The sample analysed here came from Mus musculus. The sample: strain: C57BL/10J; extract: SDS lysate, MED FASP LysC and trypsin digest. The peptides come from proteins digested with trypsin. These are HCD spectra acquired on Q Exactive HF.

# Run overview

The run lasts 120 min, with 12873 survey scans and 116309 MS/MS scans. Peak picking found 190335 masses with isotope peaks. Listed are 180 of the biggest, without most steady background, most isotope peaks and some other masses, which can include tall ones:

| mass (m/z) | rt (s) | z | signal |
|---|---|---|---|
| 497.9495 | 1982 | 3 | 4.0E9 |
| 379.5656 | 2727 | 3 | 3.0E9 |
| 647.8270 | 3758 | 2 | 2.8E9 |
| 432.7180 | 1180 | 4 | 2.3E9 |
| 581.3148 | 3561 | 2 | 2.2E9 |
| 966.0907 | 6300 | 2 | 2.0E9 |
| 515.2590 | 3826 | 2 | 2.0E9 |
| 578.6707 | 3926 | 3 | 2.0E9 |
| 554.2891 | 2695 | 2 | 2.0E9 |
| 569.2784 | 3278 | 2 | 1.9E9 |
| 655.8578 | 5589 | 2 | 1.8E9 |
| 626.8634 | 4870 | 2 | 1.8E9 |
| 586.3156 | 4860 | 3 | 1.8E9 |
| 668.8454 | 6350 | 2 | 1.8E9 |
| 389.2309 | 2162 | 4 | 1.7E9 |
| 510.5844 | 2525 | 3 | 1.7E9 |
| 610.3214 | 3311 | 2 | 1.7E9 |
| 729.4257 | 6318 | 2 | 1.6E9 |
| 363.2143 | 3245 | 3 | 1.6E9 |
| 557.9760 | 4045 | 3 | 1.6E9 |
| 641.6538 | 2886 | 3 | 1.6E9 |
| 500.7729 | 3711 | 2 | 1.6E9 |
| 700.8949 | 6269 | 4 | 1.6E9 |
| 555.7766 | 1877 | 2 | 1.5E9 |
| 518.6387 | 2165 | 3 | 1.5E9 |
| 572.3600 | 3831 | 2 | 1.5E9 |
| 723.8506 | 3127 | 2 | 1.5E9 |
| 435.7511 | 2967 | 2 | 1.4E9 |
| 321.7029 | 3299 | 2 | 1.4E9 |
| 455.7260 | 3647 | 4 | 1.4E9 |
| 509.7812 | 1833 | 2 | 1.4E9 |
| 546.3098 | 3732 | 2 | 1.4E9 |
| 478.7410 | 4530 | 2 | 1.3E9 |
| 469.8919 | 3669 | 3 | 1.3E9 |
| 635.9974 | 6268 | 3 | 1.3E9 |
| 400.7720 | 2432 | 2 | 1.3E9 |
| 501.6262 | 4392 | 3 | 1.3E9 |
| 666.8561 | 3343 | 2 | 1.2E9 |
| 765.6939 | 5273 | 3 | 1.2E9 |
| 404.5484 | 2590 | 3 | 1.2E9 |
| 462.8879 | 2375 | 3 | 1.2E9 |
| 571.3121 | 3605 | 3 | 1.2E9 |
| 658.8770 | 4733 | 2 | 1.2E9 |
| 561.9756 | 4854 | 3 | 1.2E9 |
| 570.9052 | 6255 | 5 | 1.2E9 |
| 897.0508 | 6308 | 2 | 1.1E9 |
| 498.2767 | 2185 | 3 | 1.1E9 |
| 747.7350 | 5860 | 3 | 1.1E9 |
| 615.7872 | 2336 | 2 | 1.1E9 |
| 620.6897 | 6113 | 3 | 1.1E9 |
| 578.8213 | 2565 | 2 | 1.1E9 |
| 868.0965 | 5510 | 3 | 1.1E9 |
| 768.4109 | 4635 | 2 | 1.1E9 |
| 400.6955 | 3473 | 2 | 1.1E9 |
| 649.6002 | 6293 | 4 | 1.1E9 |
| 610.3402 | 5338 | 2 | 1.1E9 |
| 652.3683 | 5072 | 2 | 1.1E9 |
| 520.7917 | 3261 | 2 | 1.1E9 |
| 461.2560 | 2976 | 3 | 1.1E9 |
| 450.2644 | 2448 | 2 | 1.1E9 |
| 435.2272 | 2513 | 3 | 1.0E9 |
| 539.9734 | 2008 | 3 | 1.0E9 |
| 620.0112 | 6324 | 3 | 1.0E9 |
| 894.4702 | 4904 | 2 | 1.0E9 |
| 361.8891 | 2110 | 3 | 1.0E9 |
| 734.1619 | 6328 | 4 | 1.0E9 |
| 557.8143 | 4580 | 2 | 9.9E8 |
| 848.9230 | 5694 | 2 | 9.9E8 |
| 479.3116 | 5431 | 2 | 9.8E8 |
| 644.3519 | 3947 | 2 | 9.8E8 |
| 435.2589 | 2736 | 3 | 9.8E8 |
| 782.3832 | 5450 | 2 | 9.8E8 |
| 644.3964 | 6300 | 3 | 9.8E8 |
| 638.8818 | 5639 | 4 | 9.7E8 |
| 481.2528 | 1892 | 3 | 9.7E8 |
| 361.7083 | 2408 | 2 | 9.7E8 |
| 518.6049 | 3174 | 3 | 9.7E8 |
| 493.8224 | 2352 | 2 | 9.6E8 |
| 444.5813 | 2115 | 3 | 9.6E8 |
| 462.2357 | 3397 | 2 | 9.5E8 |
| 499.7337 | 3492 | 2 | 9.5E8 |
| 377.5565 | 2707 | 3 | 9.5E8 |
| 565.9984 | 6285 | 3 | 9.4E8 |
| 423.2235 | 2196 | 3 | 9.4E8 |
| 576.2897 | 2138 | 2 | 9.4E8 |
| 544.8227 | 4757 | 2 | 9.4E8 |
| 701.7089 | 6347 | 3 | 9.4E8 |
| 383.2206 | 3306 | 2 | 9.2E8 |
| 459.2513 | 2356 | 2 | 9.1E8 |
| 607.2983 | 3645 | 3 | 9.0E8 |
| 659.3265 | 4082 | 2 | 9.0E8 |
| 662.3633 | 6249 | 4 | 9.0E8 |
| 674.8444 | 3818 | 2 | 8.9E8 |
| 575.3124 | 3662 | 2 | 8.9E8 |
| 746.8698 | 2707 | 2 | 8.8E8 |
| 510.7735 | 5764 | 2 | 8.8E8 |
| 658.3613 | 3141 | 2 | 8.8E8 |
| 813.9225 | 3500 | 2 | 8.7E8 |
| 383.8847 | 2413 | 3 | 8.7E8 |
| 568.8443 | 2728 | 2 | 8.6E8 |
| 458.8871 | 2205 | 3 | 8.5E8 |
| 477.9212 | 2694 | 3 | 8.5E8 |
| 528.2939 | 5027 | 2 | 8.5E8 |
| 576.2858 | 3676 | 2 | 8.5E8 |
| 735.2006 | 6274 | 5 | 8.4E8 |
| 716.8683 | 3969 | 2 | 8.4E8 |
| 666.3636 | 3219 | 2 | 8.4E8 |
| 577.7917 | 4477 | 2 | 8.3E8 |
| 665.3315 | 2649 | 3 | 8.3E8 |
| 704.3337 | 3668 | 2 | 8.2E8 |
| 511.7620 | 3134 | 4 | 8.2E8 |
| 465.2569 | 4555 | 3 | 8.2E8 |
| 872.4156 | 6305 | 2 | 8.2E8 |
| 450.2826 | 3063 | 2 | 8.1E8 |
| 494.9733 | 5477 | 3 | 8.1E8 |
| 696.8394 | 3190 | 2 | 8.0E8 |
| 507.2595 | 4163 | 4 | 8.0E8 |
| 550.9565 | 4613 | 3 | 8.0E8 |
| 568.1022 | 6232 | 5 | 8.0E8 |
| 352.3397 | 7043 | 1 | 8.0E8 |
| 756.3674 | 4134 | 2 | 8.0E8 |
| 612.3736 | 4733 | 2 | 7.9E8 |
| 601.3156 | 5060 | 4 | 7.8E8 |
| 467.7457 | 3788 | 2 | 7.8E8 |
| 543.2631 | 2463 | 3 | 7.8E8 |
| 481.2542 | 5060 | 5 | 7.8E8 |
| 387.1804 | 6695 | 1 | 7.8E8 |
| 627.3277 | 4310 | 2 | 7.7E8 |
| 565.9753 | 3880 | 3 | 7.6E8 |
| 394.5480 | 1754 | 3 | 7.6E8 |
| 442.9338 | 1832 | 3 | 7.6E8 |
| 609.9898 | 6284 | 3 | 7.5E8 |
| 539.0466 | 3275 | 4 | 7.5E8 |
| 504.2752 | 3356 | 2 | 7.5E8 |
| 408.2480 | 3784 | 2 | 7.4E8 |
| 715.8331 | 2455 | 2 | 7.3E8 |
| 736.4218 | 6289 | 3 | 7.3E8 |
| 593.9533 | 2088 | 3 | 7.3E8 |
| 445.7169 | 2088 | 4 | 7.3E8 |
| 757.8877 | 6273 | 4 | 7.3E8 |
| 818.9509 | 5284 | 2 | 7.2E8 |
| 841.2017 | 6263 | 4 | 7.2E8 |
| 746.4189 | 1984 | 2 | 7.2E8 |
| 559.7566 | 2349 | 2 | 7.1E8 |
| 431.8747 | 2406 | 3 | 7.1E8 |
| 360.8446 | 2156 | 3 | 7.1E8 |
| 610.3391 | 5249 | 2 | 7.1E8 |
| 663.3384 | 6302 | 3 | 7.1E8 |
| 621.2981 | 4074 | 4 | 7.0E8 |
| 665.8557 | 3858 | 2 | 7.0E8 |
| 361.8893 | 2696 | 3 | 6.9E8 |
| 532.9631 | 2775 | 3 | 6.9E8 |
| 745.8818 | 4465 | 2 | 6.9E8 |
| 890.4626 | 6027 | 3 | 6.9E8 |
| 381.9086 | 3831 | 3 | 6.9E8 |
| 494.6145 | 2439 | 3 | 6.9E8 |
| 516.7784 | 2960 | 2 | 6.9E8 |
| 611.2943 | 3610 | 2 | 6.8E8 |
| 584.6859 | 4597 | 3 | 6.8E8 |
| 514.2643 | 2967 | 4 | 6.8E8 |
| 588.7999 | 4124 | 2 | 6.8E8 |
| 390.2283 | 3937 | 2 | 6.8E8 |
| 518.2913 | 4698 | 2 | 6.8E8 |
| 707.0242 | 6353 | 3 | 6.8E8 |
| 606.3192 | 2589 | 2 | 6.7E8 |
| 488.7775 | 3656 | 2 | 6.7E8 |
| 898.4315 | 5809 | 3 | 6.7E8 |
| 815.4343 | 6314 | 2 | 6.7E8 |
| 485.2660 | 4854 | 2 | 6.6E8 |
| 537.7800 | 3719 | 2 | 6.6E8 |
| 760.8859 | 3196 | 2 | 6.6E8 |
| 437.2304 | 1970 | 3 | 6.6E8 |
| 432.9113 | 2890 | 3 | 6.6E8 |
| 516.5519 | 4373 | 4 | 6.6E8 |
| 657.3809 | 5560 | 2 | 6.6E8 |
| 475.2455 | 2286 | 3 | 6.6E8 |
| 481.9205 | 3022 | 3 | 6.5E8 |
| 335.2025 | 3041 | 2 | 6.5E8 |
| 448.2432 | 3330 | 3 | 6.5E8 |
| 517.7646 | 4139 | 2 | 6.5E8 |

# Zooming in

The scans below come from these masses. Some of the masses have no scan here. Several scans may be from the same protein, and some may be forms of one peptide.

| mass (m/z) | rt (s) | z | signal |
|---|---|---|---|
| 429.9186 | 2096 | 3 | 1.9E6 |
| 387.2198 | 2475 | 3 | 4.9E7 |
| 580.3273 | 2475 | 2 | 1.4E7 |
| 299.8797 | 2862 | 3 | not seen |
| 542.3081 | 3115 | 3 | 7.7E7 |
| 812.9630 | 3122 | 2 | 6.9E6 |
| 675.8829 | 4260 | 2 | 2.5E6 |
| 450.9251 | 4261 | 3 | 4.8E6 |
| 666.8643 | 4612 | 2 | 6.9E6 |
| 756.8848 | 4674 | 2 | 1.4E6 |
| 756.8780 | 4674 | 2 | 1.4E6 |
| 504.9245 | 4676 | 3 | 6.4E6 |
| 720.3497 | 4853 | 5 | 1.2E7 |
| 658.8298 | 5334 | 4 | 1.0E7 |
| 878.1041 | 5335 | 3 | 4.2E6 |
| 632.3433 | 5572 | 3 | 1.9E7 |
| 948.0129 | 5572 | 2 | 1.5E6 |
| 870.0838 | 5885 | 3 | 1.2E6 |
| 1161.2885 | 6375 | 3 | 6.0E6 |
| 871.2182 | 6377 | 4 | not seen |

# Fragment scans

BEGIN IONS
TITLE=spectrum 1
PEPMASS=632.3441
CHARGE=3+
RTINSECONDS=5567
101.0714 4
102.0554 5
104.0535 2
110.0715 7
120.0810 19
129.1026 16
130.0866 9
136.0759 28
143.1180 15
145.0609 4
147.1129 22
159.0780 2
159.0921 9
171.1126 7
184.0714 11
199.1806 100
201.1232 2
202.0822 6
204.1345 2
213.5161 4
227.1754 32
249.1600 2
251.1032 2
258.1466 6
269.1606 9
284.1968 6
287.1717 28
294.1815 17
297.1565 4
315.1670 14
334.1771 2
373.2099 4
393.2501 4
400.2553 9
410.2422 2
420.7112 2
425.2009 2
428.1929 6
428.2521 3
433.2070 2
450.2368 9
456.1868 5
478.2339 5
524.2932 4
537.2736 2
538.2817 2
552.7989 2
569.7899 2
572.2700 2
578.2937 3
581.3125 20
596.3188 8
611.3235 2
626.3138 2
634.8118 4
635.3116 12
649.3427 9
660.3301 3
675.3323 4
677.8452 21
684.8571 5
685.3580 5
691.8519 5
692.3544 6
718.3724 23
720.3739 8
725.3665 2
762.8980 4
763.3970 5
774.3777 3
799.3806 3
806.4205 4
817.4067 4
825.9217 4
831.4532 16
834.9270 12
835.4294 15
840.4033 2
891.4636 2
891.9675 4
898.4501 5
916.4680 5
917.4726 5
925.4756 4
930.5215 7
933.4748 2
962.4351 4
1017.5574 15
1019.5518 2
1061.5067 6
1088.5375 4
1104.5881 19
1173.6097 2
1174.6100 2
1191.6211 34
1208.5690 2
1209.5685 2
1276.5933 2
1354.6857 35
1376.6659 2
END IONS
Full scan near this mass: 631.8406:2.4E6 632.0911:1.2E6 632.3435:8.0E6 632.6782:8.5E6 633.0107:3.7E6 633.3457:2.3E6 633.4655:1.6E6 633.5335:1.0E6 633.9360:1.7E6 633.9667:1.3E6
Annotation:
m/z 147.1129: y1 +K
m/z 294.1815: y2 +F
m/z 393.2501: y3 +V
m/z 524.2932: y4 +M
m/z 581.3125: y5 +G
m/z 718.3724: y6 +H
m/z 831.4532: y7 +L
m/z 930.5215: y8 +V
m/z 1017.5574: y9 +S
m/z 1104.5881: y10 +S
m/z 552.7989: y10(2+)
m/z 1191.6211: y11 +S
m/z 596.3188: y11(2+)
m/z 1354.6857: y12 +Y
m/z 677.8452: y12(2+)
m/z 762.8980: y14(2+) +GI
m/z 806.4205: y15(2+) +S
m/z 834.9270: y16(2+) +G
m/z 891.4636: y17(2+) +L
m/z 227.1754: b2 +IL
m/z 284.1968: b3 +G
m/z 428.2521: b5 +SG
m/z 129.1026: y1-H2O
m/z 130.0866: y1-NH3
m/z 1173.6097: y11-H2O
m/z 825.9217: y16-H2O(2+)
m/z 410.2422: b5-H2O
m/z 199.1806: a2
m/z 400.2553: a5
m/z 143.1180: internal-LG-CO
m/z 145.0609: internal-GS
m/z 171.1126: internal-LG
m/z 184.0714: internal-GSG-H2O
m/z 202.0822: internal-GSG
m/z 251.1032: internal-YS
m/z 258.1466: internal-LGS
m/z 315.1670: internal-LGSG
m/z 334.1771: internal-GIY
m/z 104.0535: M immonium
m/z 110.0715: H immonium
m/z 120.0810: F immonium
m/z 136.0759: Y immonium
m/z 763.3970: y14(2+) 13C
m/z 835.4294: y16(2+) 13C
m/z 891.9675: y17(2+) 13C
m/z 1174.6100: y11-H2O 13C
Match: ILGSGIYSSSVLHGMVFK (99%)

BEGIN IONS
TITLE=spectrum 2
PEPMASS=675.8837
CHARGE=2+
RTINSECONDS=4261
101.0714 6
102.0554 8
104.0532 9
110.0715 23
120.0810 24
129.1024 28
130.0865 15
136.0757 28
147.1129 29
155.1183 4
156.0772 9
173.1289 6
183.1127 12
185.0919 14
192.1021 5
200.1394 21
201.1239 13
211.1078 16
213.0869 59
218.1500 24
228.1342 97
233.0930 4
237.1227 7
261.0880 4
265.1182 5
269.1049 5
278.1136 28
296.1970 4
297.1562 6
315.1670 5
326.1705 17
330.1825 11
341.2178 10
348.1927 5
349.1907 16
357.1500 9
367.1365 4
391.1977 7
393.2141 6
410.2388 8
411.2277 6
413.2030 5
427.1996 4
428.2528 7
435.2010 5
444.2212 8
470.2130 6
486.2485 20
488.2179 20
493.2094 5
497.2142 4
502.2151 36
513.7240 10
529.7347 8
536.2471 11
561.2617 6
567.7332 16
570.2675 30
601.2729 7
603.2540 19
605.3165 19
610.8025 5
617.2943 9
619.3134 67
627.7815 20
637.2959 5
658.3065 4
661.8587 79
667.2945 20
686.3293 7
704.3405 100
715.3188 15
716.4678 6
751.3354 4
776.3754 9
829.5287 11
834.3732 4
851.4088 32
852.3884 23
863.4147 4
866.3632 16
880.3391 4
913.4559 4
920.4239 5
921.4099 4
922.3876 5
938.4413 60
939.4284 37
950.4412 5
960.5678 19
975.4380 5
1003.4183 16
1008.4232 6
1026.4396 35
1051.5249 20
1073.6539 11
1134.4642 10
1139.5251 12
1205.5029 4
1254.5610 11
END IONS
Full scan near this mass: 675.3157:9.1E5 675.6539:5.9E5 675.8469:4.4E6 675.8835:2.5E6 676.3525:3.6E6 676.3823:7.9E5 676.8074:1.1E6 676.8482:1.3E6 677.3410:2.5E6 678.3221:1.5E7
Annotation:
m/z 147.1129: y1 +K
m/z 348.1927: y3 +NS
m/z 829.5287: y7
m/z 960.5678: y8 +M
m/z 1073.6539: y9 +I
m/z 278.1136: b2 +YN
m/z 391.1977: b3 +I
m/z 129.1024: y1-H2O
m/z 130.0865: y1-NH3
m/z 330.1825: y3-H2O
m/z 261.0880: b2-NH3
m/z 104.0532: M immonium
m/z 136.0757: Y immonium
Match: YNIMLVRLNSK (90%)

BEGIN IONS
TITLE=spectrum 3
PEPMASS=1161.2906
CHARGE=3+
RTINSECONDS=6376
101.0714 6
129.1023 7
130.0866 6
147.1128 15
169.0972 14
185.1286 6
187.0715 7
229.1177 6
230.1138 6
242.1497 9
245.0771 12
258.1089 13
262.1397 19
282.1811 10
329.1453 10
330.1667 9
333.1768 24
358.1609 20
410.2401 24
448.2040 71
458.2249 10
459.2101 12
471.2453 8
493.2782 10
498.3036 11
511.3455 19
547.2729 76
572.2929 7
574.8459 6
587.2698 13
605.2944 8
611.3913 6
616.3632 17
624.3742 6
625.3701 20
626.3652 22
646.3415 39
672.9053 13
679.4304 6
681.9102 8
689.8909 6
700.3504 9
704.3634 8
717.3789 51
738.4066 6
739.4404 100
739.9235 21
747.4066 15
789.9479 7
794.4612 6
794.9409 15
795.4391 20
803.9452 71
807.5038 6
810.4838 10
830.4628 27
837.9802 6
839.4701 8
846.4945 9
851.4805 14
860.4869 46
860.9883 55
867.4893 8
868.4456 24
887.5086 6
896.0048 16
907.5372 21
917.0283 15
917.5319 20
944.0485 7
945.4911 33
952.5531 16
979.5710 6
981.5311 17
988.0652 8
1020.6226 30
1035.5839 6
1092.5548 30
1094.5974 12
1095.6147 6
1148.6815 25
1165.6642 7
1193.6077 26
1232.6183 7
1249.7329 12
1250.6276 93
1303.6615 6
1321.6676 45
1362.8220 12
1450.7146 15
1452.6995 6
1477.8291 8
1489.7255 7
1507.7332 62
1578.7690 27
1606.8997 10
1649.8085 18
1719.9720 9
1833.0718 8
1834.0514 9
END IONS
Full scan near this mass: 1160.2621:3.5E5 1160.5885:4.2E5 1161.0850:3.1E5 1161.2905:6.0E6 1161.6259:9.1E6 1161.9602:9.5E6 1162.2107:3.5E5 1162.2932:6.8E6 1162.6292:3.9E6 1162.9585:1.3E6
Annotation:
m/z 147.1128: y1 +K
m/z 262.1397: y2 +D
m/z 333.1768: y3 +A
m/z 448.2040: y4 +D
m/z 547.2729: y5 +V
m/z 646.3415: y6 +V
m/z 717.3789: y7 +A
m/z 830.4628: y8 +I
m/z 945.4911: y9 +D
m/z 1092.5548: y10 +F
m/z 1193.6077: y11 +T
m/z 1250.6276: y12 +G
m/z 1321.6676: y13 +A
m/z 1450.7146: y14 +E
m/z 1507.7332: y15 +G
m/z 1578.7690: y16 +A
m/z 1649.8085: y17 +A
m/z 229.1177: b2 +ID
m/z 498.3036: b4 +LR
m/z 611.3913: b5 +L
m/z 739.4404: b6 +Q
m/z 907.5372: b8 +PA
m/z 1020.6226: b9 +L
m/z 1148.6815: b10 +Q
m/z 574.8459: b10(2+)
m/z 1249.7329: b11 +T
m/z 625.3701: b11(2+)
m/z 1362.8220: b12 +L
m/z 681.9102: b12(2+)
m/z 1477.8291: b13 +D
m/z 1606.8997: b14 +E
m/z 803.9452: b14(2+)
m/z 1719.9720: b15 +L
m/z 860.4869: b15(2+)
m/z 1833.0718: b16 +L
m/z 917.0283: b16(2+)
m/z 952.5531: b17(2+) +A
m/z 988.0652: b18(2+) +A
m/z 129.1023: y1-H2O
m/z 130.0866: y1-NH3
m/z 700.3504: y7-NH3
m/z 1232.6183: y12-H2O
m/z 1303.6615: y13-H2O
m/z 1489.7255: y15-H2O
m/z 410.2401: b7-NH3(2+)
m/z 616.3632: b11-H2O(2+)
m/z 672.9053: b12-H2O(2+)
m/z 794.9409: b14-H2O(2+)
m/z 795.4391: b14-NH3(2+)
m/z 851.4805: b15-H2O(2+)
m/z 169.0972: internal-PA
m/z 185.1286: internal-AL
m/z 187.0715: internal-GE
m/z 230.1138: internal-QT
m/z 242.1497: internal-LQ
m/z 245.0771: internal-DE
m/z 258.1089: internal-AGE
m/z 282.1811: internal-PAL
m/z 329.1453: internal-AAGE
m/z 330.1667: internal-TLD
m/z 358.1609: internal-LDE
m/z 458.2249: internal-QTLD
m/z 459.2101: internal-TLDE
m/z 471.2453: internal-LDEL
m/z 624.3742: internal-PALQTL
m/z 101.0714: Q immonium
m/z 860.9883: b15(2+) 13C
m/z 917.5319: b16(2+) 13C
Match: IDLRLQPALQTLDELLAAGEAGTFDIAVVDADK (99%)

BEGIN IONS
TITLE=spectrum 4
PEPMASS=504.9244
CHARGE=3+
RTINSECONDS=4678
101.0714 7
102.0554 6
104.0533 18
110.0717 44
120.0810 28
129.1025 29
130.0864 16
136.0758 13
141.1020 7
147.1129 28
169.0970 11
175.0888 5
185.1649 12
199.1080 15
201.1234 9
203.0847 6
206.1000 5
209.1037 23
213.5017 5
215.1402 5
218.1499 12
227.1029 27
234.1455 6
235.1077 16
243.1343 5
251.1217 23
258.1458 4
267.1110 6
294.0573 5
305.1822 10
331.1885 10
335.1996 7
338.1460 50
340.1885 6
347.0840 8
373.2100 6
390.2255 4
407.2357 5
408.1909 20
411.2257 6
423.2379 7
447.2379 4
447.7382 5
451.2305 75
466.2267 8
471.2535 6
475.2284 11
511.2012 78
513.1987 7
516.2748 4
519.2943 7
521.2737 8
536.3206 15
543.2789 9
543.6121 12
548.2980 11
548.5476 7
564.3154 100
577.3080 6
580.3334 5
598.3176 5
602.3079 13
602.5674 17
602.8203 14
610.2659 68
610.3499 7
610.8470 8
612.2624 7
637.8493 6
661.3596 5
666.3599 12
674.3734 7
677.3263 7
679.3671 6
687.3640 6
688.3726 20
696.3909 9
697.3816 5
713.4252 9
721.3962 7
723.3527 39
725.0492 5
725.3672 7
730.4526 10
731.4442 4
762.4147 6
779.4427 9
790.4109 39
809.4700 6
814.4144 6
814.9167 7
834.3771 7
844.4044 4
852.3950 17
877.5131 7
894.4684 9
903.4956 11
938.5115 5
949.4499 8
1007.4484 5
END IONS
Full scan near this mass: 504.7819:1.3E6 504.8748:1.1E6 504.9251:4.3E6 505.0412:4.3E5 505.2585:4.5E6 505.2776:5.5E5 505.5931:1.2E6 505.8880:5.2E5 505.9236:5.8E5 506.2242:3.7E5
Annotation:
m/z 147.1129: y1 +K
m/z 218.1499: y2 +A
m/z 305.1822: y3 +S
m/z 408.1909: y4 +C
m/z 511.2012: y5 +C
m/z 610.2659: y6 +V
m/z 723.3527: y7 +L
m/z 852.3950: y8 +E
m/z 949.4499: y9 +P
m/z 475.2284: y9(2+)
m/z 209.1037: b2 +AH
m/z 338.1460: b3 +E
m/z 451.2305: b4 +I
m/z 564.3154: b5 +L
m/z 331.1885: b6(2+) +P
m/z 790.4109: b7 +E
m/z 903.4956: b8 +L
m/z 129.1025: y1-H2O
m/z 130.0864: y1-NH3
m/z 201.1234: y2-NH3
m/z 466.2267: y9-H2O(2+)
m/z 423.2379: a4
m/z 536.3206: a5
m/z 762.4147: a7
m/z 175.0888: internal-VC-CO
m/z 199.1080: internal-PE-CO
m/z 203.0847: internal-VC
m/z 215.1402: internal-EI-CO
m/z 227.1029: internal-PE
m/z 243.1343: internal-EI
m/z 267.1110: internal-HE
m/z 294.0573: internal-CCS
m/z 340.1885: internal-LPE
m/z 102.0554: E immonium
m/z 110.0717: H immonium
Match: AHEILPELVCCSAK (99%)

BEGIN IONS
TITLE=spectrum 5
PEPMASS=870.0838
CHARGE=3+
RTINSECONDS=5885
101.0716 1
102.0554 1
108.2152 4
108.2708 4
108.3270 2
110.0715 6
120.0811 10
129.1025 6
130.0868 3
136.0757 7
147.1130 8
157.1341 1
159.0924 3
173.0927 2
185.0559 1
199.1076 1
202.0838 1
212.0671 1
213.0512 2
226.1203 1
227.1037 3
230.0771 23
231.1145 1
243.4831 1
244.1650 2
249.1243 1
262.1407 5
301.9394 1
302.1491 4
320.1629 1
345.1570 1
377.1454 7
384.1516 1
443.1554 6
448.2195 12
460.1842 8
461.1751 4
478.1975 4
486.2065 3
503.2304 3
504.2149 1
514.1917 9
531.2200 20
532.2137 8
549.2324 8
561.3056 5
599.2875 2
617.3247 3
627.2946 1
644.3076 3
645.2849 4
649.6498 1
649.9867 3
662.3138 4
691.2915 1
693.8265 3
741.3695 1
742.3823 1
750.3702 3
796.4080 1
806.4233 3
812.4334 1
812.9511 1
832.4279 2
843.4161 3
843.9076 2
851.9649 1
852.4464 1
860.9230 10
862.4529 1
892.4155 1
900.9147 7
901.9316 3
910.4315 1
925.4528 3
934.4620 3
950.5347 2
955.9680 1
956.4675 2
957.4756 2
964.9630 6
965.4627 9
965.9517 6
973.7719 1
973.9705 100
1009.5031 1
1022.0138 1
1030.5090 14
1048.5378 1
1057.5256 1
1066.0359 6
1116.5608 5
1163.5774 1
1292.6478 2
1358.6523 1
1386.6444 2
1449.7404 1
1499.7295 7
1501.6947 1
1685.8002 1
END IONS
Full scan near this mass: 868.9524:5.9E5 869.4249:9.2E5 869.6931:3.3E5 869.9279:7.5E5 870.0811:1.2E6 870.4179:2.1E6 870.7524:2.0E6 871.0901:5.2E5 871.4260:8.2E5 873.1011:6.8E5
Annotation:
m/z 147.1130: y1 +K
m/z 262.1407: y2 +D
m/z 448.2195: y3 +W
m/z 561.3056: y4 +I
m/z 1163.5774: y9
m/z 1292.6478: y10 +E
m/z 860.9230: y15(2+)
m/z 925.4528: y16(2+) +E
m/z 973.9705: y17(2+) +P
m/z 1030.5090: y18(2+) +I
m/z 1066.0359: y19(2+) +A
m/z 1116.5608: y20(2+) +T
m/z 230.0771: b2 +DN
m/z 377.1454: b3 +F
m/z 478.1975: b4 +T
m/z 549.2324: b5 +A
m/z 662.3138: b6 +I
m/z 129.1025: y1-H2O
m/z 130.0868: y1-NH3
m/z 964.9630: y17-H2O(2+)
m/z 965.4627: y17-NH3(2+)
m/z 1022.0138: y18-NH3(2+)
m/z 1057.5256: y19-NH3(2+)
m/z 212.0671: b2-H2O
m/z 213.0512: b2-NH3
m/z 460.1842: b4-H2O
m/z 461.1751: b4-NH3
m/z 531.2200: b5-H2O
m/z 532.2137: b5-NH3
m/z 644.3076: b6-H2O
m/z 645.2849: b6-NH3
m/z 741.3695: b7-H2O
m/z 965.9517: b18-H2O(2+)
m/z 202.0838: a2
m/z 173.0927: internal-TA
m/z 199.1076: internal-PE-CO
m/z 227.1037: internal-PE
m/z 231.1145: internal-FT-H2O
m/z 249.1243: internal-FT
m/z 302.1491: internal-FTA-H2O
m/z 320.1629: internal-FTA
m/z 102.0554: E immonium
m/z 120.0811: F immonium
m/z 159.0924: W immonium
Match: DNFTAIPEGTNGVEERMSVIWDK (99%)

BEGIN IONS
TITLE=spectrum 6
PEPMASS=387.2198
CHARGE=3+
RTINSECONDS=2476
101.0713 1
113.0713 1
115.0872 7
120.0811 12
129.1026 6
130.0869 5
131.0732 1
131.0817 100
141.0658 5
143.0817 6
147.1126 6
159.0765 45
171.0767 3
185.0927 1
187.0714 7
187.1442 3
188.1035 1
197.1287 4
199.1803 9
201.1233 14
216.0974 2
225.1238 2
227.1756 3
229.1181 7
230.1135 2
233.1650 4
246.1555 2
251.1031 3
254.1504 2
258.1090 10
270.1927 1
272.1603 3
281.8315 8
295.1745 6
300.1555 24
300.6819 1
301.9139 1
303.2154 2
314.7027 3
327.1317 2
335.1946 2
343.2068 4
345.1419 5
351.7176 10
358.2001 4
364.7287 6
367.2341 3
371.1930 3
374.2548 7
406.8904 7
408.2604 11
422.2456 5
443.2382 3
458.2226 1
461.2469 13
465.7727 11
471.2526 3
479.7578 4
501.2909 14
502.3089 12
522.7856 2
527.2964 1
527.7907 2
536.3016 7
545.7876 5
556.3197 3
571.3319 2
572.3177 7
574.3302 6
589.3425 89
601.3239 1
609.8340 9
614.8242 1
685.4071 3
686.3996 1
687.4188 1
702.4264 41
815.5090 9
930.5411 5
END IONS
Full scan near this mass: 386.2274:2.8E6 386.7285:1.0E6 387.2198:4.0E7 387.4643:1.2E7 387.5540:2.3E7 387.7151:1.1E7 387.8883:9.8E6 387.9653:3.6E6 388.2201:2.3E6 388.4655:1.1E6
Annotation:
m/z 147.1126: y1 +K
m/z 303.2154: y2 +R
m/z 374.2548: y3 +A
m/z 502.3089: y4 +Q
m/z 589.3425: y5 +S
m/z 295.1745: y5(2+)
m/z 702.4264: y6 +I
m/z 351.7176: y6(2+)
m/z 815.5090: y7 +L
m/z 408.2604: y7(2+)
m/z 930.5411: y8 +D
m/z 465.7727: y8(2+)
m/z 501.2909: y9(2+) +A
m/z 159.0765: b2 +SA
m/z 230.1135: b3 +A
m/z 345.1419: b4 +D
m/z 458.2226: b5 +L
m/z 129.1026: y1-H2O
m/z 130.0869: y1-NH3
m/z 571.3319: y5-H2O
m/z 572.3177: y5-NH3
m/z 685.4071: y6-NH3
m/z 343.2068: y6-NH3(2+)
m/z 141.0658: b2-H2O
m/z 327.1317: b4-H2O
m/z 131.0817: a2
m/z 115.0872: internal-AA-CO
m/z 143.0817: internal-AA
m/z 187.0714: internal-AD
m/z 188.1035: internal-SQ-CO
m/z 199.1803: internal-LI-CO
m/z 201.1233: internal-IS
m/z 216.0974: internal-SQ
m/z 227.1756: internal-LI
m/z 229.1181: internal-DL
m/z 258.1090: internal-AAD
m/z 300.1555: internal-ADL
m/z 371.1930: internal-AADL
m/z 443.2382: internal-SQAR
m/z 101.0713: Q immonium
Match: SAADLISQARK (99%)

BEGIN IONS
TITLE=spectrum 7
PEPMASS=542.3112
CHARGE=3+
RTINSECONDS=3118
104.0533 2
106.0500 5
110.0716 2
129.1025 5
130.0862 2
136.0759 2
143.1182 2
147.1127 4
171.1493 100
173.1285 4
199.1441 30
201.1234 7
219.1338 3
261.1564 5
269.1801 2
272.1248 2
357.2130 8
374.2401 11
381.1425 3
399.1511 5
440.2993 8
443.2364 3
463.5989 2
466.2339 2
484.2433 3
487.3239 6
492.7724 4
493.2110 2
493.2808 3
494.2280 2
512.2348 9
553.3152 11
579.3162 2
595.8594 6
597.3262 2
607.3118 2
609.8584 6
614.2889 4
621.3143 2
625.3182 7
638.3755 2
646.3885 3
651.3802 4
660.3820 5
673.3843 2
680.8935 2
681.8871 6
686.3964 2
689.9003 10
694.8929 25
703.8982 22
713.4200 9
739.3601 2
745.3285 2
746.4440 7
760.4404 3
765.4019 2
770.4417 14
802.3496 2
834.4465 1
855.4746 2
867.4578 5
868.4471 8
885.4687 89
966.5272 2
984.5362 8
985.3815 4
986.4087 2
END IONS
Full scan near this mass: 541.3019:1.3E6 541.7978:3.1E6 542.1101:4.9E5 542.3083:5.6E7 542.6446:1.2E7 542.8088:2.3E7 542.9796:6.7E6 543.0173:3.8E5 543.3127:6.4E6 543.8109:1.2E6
Annotation:
m/z 106.0500: y1 +S
m/z 219.1338: y2 +L
m/z 440.2993: b4
m/z 269.1801: b5(2+) +P
m/z 553.3152: b11(2+)
m/z 609.8584: b12(2+) +I
m/z 660.3820: b13(2+) +T
m/z 703.8982: b14(2+) +S
m/z 760.4404: b15(2+) +L
m/z 201.1234: y2-H2O
m/z 651.3802: b13-H2O(2+)
m/z 694.8929: b14-H2O(2+)
Match: RIVAPPGGRSNITSLS (90%)

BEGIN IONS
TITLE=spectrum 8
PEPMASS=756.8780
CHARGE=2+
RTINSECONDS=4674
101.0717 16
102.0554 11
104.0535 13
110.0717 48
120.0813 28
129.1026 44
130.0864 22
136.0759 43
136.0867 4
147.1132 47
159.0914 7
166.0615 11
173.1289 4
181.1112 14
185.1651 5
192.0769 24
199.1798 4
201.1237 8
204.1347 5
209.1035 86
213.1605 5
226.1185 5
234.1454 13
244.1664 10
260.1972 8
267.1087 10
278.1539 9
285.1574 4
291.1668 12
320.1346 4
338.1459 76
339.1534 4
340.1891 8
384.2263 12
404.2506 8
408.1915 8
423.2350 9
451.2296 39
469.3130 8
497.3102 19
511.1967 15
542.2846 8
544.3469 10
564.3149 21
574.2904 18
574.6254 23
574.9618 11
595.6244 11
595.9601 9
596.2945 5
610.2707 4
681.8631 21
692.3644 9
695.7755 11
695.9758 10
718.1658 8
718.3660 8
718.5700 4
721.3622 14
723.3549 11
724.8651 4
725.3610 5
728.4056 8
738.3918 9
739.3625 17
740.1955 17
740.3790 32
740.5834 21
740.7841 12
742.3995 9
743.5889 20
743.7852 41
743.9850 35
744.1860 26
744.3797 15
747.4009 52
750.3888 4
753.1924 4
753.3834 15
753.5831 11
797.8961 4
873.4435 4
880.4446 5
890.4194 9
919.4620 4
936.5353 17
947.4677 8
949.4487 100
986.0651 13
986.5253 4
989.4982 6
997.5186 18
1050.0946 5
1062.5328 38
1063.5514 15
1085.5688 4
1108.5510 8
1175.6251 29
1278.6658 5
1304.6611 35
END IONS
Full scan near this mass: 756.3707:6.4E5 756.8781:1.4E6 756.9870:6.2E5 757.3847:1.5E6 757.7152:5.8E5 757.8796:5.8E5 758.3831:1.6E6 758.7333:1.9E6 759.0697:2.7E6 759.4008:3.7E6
The same neutral mass as scan 4, at another charge and at about the same time. The peaks in common include scan 4's b4, b5, y1, y4, y5, y6, y7 and y9.
Annotation:
m/z 147.1132: y1 +K
m/z 408.1915: y4 +CSA
m/z 511.1967: y5 +C
m/z 610.2707: y6 +V
m/z 723.3549: y7 +L
m/z 949.4487: y9 +PE
m/z 1062.5328: y10 +L
m/z 1175.6251: y11 +I
m/z 1304.6611: y12 +E
m/z 721.3622: y13(2+) +H
m/z 209.1035: b2 +AH
m/z 338.1459: b3 +E
m/z 451.2296: b4 +I
m/z 564.3149: b5 +L
m/z 129.1026: y1-H2O
m/z 130.0864: y1-NH3
m/z 201.1237: y2-NH3
m/z 320.1346: b3-H2O
m/z 181.1112: a2
m/z 423.2350: a4
m/z 340.1891: internal-LPE
m/z 102.0554: E immonium
m/z 110.0717: H immonium
Match: AHEILPELVCCSAK (90%)

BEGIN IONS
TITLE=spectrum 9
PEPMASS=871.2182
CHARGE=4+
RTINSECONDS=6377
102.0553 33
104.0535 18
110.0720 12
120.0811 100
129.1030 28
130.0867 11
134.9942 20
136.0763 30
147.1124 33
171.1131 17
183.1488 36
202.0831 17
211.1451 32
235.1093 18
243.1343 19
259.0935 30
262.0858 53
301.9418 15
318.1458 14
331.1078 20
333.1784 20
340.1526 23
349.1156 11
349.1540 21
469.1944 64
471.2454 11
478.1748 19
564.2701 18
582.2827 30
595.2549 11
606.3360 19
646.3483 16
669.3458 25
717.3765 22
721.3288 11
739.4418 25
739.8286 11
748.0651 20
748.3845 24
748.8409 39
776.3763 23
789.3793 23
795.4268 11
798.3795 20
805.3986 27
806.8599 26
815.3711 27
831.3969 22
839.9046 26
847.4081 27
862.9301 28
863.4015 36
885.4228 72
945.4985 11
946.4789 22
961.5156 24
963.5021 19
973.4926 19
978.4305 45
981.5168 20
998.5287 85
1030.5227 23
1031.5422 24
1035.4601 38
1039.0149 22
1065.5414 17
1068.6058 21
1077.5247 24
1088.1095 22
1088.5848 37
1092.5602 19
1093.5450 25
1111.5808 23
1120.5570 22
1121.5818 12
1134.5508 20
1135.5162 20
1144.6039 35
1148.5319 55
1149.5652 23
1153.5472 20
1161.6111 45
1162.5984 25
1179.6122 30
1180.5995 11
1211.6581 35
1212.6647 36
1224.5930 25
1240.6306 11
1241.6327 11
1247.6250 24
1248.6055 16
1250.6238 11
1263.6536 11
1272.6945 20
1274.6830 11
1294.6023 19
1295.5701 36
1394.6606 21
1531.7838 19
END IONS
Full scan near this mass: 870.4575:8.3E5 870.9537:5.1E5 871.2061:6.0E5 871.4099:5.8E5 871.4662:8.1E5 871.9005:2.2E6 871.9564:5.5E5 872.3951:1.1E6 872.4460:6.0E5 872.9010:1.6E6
The same neutral mass as scan 3, in a different charge state and at about the same time. Shared peaks include that scan's b6, y1, y3, y6, y7, y9, y10 and y12.
Annotation:
m/z 147.1124: y1 +K
m/z 333.1784: y3 +AD
m/z 646.3483: y6 +VVD
m/z 717.3765: y7 +A
m/z 945.4985: y9 +DI
m/z 1092.5602: y10 +F
m/z 1250.6238: y12 +GT
m/z 739.4418: b6
m/z 129.1030: y1-H2O
m/z 130.0867: y1-NH3
m/z 795.4268: b14-NH3(2+)
m/z 102.0553: E immonium
m/z 120.0811: F immonium
Match: IDLRLQPALQTLDELLAAGEAGTFDIAVVDADK (90%)

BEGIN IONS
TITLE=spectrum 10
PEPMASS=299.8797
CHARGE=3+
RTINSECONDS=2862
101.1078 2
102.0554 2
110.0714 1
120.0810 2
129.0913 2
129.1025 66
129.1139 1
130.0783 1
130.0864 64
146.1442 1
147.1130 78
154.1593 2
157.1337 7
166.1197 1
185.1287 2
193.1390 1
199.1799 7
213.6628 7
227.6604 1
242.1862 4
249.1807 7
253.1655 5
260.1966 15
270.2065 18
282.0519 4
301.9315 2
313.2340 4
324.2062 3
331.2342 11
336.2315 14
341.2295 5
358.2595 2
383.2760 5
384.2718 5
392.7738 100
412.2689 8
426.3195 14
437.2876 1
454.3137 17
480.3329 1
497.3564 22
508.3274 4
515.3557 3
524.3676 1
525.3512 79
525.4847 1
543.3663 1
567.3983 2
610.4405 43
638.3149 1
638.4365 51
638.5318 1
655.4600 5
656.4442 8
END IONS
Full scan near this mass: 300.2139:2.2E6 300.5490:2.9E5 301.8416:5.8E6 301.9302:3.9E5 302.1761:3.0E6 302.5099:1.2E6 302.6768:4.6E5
Annotation:
m/z 147.1130: y1 +K
m/z 260.1966: y2 +L
m/z 331.2342: y3 +A
m/z 166.1197: y3(2+)
m/z 515.3557: y5 +AI
m/z 336.2315: y6(2+) +R
m/z 392.7738: y7(2+) +L
m/z 383.2760: b3 +ILR
m/z 454.3137: b4 +A
m/z 227.6604: b4(2+)
m/z 567.3983: b5 +I
m/z 638.4365: b6 +A
m/z 129.1025: y1-H2O
m/z 130.0864: y1-NH3
m/z 242.1862: y2-H2O
m/z 437.2876: b4-NH3
m/z 199.1799: a2
m/z 426.3195: a4
m/z 610.4405: a6
m/z 157.1337: internal-AI-CO
m/z 185.1287: internal-AI
m/z 341.2295: internal-LRA
m/z 412.2689: internal-RAIA
m/z 101.1078: K immonium
m/z 129.1139: R immonium
Match: ILRAIALK (99%)

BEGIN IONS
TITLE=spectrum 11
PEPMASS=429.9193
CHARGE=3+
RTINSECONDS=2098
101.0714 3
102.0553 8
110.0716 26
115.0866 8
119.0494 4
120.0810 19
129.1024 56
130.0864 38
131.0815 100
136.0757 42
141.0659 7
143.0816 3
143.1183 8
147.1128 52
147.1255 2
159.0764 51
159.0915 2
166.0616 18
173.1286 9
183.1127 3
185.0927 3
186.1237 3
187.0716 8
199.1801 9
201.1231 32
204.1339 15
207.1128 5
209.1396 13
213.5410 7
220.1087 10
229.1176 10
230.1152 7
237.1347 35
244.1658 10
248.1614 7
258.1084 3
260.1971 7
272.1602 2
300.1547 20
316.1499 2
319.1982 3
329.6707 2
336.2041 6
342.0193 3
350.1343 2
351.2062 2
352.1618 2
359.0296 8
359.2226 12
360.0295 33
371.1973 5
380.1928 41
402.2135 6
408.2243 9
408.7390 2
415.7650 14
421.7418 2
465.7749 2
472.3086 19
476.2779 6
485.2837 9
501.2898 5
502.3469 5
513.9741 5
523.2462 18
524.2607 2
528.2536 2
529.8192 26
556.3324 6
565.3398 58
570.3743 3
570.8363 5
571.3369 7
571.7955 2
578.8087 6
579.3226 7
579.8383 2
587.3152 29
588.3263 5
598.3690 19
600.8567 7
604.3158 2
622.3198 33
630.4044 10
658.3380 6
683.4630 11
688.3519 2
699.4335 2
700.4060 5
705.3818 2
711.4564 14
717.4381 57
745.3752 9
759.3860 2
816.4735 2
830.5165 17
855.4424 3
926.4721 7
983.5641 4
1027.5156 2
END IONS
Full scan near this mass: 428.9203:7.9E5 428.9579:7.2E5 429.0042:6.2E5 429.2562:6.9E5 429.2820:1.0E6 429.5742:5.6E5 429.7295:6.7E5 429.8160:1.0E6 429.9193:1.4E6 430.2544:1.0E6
Compared with scan 6, this peptide measures about 128.10 Da heavier. Recurring here: that scan's b2, b3 and y1. Moved by the same mass, divided by the ion's charge: that scan's y3 to 502.3469 (y4 here), y4 to 630.4044 (y5 here), y5 to 717.4381 (y6 here), y5(2+) to 359.2226 (y6(2+) here), y6 to 830.5165 (y7 here).
Annotation:
m/z 147.1128: y1 +K
m/z 502.3469: y4 +ARK
m/z 630.4044: y5 +Q
m/z 717.4381: y6 +S
m/z 359.2226: y6(2+)
m/z 830.5165: y7 +I
m/z 415.7650: y7(2+)
m/z 472.3086: y8(2+) +L
m/z 529.8192: y9(2+) +D
m/z 565.3398: y10(2+) +A
m/z 600.8567: y11(2+) +A
m/z 159.0764: b2 +SA
m/z 230.1152: b3 +A
m/z 658.3380: b7
m/z 129.1024: y1-H2O
m/z 130.0864: y1-NH3
m/z 699.4335: y6-H2O
m/z 700.4060: y6-NH3
m/z 556.3324: y10-H2O(2+)
m/z 141.0659: b2-H2O
m/z 131.0815: a2
m/z 258.1084: internal-AAD
m/z 300.1547: internal-ADL
m/z 101.0714: Q immonium
Match: SAADLISQARKK (99%)

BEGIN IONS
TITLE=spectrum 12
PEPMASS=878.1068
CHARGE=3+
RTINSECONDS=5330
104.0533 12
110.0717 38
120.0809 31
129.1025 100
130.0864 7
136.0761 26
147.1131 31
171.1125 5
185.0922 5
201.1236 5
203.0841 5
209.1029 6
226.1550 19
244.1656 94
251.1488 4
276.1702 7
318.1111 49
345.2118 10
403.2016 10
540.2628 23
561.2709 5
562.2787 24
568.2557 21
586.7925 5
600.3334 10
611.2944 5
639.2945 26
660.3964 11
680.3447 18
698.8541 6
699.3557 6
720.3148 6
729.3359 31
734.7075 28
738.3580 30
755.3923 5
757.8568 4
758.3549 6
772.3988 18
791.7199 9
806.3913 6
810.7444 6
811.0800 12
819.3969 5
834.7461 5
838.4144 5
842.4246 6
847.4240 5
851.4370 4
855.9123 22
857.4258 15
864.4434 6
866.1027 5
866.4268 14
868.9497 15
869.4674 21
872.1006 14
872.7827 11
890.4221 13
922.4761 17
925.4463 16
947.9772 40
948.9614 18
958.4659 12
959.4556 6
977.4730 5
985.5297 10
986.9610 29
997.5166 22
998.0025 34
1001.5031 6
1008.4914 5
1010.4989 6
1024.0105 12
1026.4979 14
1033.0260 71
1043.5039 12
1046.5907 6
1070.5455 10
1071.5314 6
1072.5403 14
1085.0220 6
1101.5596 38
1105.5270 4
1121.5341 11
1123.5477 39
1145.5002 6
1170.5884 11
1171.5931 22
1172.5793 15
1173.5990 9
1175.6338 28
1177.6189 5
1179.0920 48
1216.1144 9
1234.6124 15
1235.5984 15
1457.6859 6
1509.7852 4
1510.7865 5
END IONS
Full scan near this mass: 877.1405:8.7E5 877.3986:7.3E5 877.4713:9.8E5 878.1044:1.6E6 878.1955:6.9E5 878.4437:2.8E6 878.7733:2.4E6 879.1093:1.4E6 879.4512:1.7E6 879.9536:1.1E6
Annotation:
m/z 147.1131: y1 +K
m/z 244.1656: y2 +P
m/z 345.2118: y3 +T
m/z 660.3964: y6 +LTT
m/z 922.4761: y8 +FD
m/z 1175.6338: y11 +GPV
m/z 947.9772: y17(2+)
m/z 997.5166: y18(2+) +V
m/z 1033.0260: y19(2+) +A
m/z 1101.5596: y20(2+) +H
m/z 772.3988: y21(3+) +L
m/z 810.7444: y22(3+) +D
m/z 203.0841: b2 +MA
m/z 318.1111: b3 +D
m/z 568.2557: b5 +LH
m/z 639.2945: b6 +A
m/z 738.3580: b7 +V
m/z 1457.6859: b13
m/z 729.3359: b13(2+)
m/z 757.8568: b14(2+) +G
m/z 855.9123: b16(2+) +PV
m/z 986.9610: b18(2+) +FD
m/z 1043.5039: b19(2+) +L
m/z 129.1025: y1-H2O
m/z 130.0864: y1-NH3
m/z 226.1550: y2-H2O
m/z 1024.0105: y19-H2O(2+)
m/z 1085.0220: b20-H2O(2+)
m/z 1234.6124: b23-H2O(2+)
m/z 540.2628: a5
m/z 611.2944: a6
m/z 872.1006: parent-H2O(3+)
m/z 171.1125: internal-AV
m/z 209.1029: internal-HA
m/z 251.1488: internal-LH
m/z 720.3148: internal-PRGMYD
m/z 104.0533: M immonium
m/z 110.0717: H immonium
m/z 120.0809: F immonium
m/z 136.0761: Y immonium
m/z 758.3549: b14(2+) 13C
m/z 811.0800: y22(3+) 13C
Match: MADLHAVPRGMYDGPVFDLTTTPK (99%)

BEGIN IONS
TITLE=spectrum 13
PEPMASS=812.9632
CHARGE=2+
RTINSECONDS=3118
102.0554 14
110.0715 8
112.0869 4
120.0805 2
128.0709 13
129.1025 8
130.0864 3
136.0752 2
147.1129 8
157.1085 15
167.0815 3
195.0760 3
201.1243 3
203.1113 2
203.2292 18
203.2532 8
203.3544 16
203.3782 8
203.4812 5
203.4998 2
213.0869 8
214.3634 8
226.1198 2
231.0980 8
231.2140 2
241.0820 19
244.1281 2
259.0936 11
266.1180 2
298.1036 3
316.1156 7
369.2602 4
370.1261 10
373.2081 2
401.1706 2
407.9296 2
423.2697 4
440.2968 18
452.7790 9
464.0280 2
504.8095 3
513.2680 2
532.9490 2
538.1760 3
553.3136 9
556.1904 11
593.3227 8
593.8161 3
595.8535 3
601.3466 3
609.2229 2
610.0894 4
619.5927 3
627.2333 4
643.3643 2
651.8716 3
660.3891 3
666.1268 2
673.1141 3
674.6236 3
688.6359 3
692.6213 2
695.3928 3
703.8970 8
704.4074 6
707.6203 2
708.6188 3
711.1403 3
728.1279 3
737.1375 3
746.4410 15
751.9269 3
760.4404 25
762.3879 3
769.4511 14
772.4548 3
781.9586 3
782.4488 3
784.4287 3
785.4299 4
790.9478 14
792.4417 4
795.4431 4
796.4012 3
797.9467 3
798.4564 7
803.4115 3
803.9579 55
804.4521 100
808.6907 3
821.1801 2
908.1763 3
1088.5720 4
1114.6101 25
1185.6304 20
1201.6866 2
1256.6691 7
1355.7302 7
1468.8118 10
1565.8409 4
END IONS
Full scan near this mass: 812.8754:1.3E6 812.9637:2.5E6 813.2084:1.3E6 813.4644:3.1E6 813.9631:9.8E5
Same neutral mass as scan 7, in a different charge state and at about the same time. The peaks in common include that scan's b4, b11(2+), b13(2+), b14(2+) and b15(2+).
Annotation:
m/z 1088.5720: y11
m/z 1185.6304: y12 +P
m/z 593.3227: y12(2+)
m/z 1256.6691: y13 +A
m/z 1355.7302: y14 +V
m/z 1468.8118: y15 +I
m/z 369.2602: b3 +RIV
m/z 440.2968: b4 +A
m/z 452.7790: b9(2+)
m/z 553.3136: b11(2+) +SN
m/z 660.3891: b13(2+) +IT
m/z 703.8970: b14(2+) +S
m/z 760.4404: b15(2+) +L
m/z 201.1243: y2-H2O
m/z 423.2697: b4-NH3
m/z 1201.6866: b12-NH3
m/z 601.3466: b12-NH3(2+)
m/z 651.8716: b13-NH3(2+)
m/z 695.3928: b14-NH3(2+)
m/z 751.9269: b15-NH3(2+)
m/z 803.9579: parent-H2O(2+)
m/z 804.4521: parent-NH3(2+)
m/z 112.0869: R-NH3 immonium
Match: RIVAPPGGRSNITSLS (99%)

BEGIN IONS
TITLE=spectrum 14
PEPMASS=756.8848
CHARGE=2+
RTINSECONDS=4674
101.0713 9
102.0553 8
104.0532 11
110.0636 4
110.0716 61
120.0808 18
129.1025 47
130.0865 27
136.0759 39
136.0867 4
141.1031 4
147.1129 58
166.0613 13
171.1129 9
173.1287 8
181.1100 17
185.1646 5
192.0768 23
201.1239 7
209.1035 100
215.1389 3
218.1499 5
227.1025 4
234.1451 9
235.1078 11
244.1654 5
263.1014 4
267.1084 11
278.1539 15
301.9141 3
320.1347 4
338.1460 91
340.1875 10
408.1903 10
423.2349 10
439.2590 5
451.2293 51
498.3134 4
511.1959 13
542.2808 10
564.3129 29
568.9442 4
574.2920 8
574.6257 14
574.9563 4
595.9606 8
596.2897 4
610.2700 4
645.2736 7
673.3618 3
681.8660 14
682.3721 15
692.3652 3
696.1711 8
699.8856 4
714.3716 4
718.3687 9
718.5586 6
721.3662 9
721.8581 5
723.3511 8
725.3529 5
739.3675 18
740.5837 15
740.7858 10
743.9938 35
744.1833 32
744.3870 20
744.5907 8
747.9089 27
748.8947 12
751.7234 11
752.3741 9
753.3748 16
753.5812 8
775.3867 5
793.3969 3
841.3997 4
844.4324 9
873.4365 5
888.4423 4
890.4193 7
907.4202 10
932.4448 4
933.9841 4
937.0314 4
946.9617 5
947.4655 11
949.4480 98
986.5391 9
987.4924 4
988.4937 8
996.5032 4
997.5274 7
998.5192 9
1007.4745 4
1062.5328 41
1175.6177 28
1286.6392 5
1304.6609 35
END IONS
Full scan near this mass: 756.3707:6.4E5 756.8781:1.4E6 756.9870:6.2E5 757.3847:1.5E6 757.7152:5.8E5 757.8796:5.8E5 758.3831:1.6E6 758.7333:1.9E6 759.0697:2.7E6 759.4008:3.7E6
The same neutral mass as scan 4, at another charge and at about the same time. Shared peaks include that scan's b5, y1, y2, y4, y5, y6, y7 and y9.
Annotation:
m/z 147.1129: y1 +K
m/z 218.1499: y2 +A
m/z 408.1903: y4 +CS
m/z 511.1959: y5 +C
m/z 610.2700: y6 +V
m/z 723.3511: y7 +L
m/z 949.4480: y9 +PE
m/z 1062.5328: y10 +L
m/z 1175.6177: y11 +I
m/z 1304.6609: y12 +E
m/z 721.3662: y13(2+) +H
m/z 209.1035: b2 +AH
m/z 338.1460: b3 +E
m/z 451.2293: b4 +I
m/z 564.3129: b5 +L
m/z 129.1025: y1-H2O
m/z 130.0865: y1-NH3
m/z 201.1239: y2-NH3
m/z 1286.6392: y12-H2O
m/z 320.1347: b3-H2O
m/z 181.1100: a2
m/z 423.2349: a4
m/z 227.1025: internal-PE
m/z 267.1084: internal-HE
m/z 340.1875: internal-LPE
m/z 645.2736: internal-PELVCC
m/z 102.0553: E immonium
m/z 110.0716: H immonium
Match: AHEILPELVCCSAK (99%)

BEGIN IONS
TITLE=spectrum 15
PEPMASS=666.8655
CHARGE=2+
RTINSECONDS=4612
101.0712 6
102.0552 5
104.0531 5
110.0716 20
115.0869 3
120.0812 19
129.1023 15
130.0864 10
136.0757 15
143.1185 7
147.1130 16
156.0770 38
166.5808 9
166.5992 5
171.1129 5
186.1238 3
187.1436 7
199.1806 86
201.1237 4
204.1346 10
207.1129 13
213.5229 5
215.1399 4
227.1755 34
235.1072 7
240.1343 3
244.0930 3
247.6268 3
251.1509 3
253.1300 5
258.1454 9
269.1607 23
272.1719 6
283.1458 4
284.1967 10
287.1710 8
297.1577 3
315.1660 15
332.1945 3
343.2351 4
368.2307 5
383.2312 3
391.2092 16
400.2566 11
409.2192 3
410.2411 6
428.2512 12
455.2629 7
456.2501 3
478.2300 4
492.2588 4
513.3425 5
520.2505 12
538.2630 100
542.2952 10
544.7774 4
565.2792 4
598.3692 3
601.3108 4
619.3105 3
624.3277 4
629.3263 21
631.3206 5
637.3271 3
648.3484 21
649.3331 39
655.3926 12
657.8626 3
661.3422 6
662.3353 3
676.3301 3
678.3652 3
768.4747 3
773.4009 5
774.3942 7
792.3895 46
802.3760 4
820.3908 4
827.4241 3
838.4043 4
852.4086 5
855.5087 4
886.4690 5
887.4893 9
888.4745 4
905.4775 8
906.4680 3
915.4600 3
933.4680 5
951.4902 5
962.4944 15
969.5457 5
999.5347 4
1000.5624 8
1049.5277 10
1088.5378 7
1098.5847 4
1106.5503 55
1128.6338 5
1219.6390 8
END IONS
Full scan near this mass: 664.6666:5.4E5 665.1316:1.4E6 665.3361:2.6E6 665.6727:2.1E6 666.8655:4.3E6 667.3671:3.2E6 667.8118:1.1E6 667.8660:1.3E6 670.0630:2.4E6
Relative to scan 1, this peptide measures about 562.29 Da lighter. Shared peaks include scan 1's b2, b3 and b5. Shifted by that mass: that scan's y6 to 156.0770 (y1 here), y7 to 269.1607 (y2 here), y8 to 368.2307 (y3 here), y9 to 455.2629 (y4 here), y10 to 542.2952 (y5 here).
Annotation:
m/z 156.0770: y1 +H
m/z 269.1607: y2 +L
m/z 368.2307: y3 +V
m/z 455.2629: y4 +S
m/z 542.2952: y5 +S
m/z 629.3263: y6 +S
m/z 315.1660: y6(2+)
m/z 792.3895: y7 +Y
m/z 905.4775: y8 +I
m/z 962.4944: y9 +G
m/z 1049.5277: y10 +S
m/z 1106.5503: y11 +G
m/z 1219.6390: y12 +L
m/z 227.1755: b2 +IL
m/z 284.1967: b3 +G
m/z 428.2512: b5 +SG
m/z 251.1509: y2-H2O
m/z 1088.5378: y11-H2O
m/z 544.7774: y11-H2O(2+)
m/z 601.3108: y12-H2O(2+)
m/z 410.2411: b5-H2O
m/z 199.1806: a2
m/z 400.2566: a5
m/z 657.8626: parent-H2O(2+)
m/z 143.1185: internal-LG-CO
m/z 171.1129: internal-LG
m/z 240.1343: internal-LGS-H2O
m/z 258.1454: internal-LGS
m/z 110.0716: H immonium
m/z 136.0757: Y immonium
Match: ILGSGIYSSSVLH (99%)

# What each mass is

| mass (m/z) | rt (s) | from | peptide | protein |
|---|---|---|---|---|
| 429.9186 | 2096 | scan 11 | SAADLISQARKK | Dpysl3 |
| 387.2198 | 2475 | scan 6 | SAADLISQARK | Dpysl3 |
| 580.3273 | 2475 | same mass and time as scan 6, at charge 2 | SAADLISQARK | Dpysl3 |
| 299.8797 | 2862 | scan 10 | ILRAIALK | Pgm2 |
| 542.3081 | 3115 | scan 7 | RIVAPPGGRSNITSLS | Dpysl3 |
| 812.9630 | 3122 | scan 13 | RIVAPPGGRSNITSLS | Dpysl3 |
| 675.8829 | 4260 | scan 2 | YNIMLVRLNSK | Cct8 |
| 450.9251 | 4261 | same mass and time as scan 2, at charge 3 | YNIMLVRLNSK | Cct8 |
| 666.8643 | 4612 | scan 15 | ILGSGIYSSSVLH | Cct8 |
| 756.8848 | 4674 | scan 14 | AHEILPELVCCSAK | Cct8 |
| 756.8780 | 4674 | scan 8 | AHEILPELVCCSAK | Cct8 |
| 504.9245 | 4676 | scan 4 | AHEILPELVCCSAK | Cct8 |
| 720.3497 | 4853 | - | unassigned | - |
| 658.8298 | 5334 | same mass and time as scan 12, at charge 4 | MADLHAVPRGMYDGPVFDLTTTPK | Dpysl3 |
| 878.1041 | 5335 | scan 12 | MADLHAVPRGMYDGPVFDLTTTPK | Dpysl3 |
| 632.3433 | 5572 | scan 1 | ILGSGIYSSSVLHGMVFK | Cct8 |
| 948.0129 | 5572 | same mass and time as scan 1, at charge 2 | ILGSGIYSSSVLHGMVFK | Cct8 |
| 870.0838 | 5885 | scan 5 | DNFTAIPEGTNGVEERMSVIWDK | Dpysl3 |
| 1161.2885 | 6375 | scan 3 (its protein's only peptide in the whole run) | IDLRLQPALQTLDELLAAGEAGTFDIAVVDADK | Comtd1 (rests on one peptide) |
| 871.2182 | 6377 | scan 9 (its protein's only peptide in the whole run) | IDLRLQPALQTLDELLAAGEAGTFDIAVVDADK | Comtd1 (rests on one peptide) |

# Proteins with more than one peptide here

- Scans 1, 2, 4, 8, 14 and 15: 4 peptides of T-complex protein 1 subunit theta (Cct8, P42932). These scans cover residues 139-152, 207-224 and 308-318 of its 548 residues.
- Scans 5, 6, 7, 11, 12 and 13: 5 peptides of Dihydropyrimidinase-related protein 3 (Dpysl3, Q62188). These scans cover residues 259-270, 346-368, 488-511 and 555-570 of its 570 residues.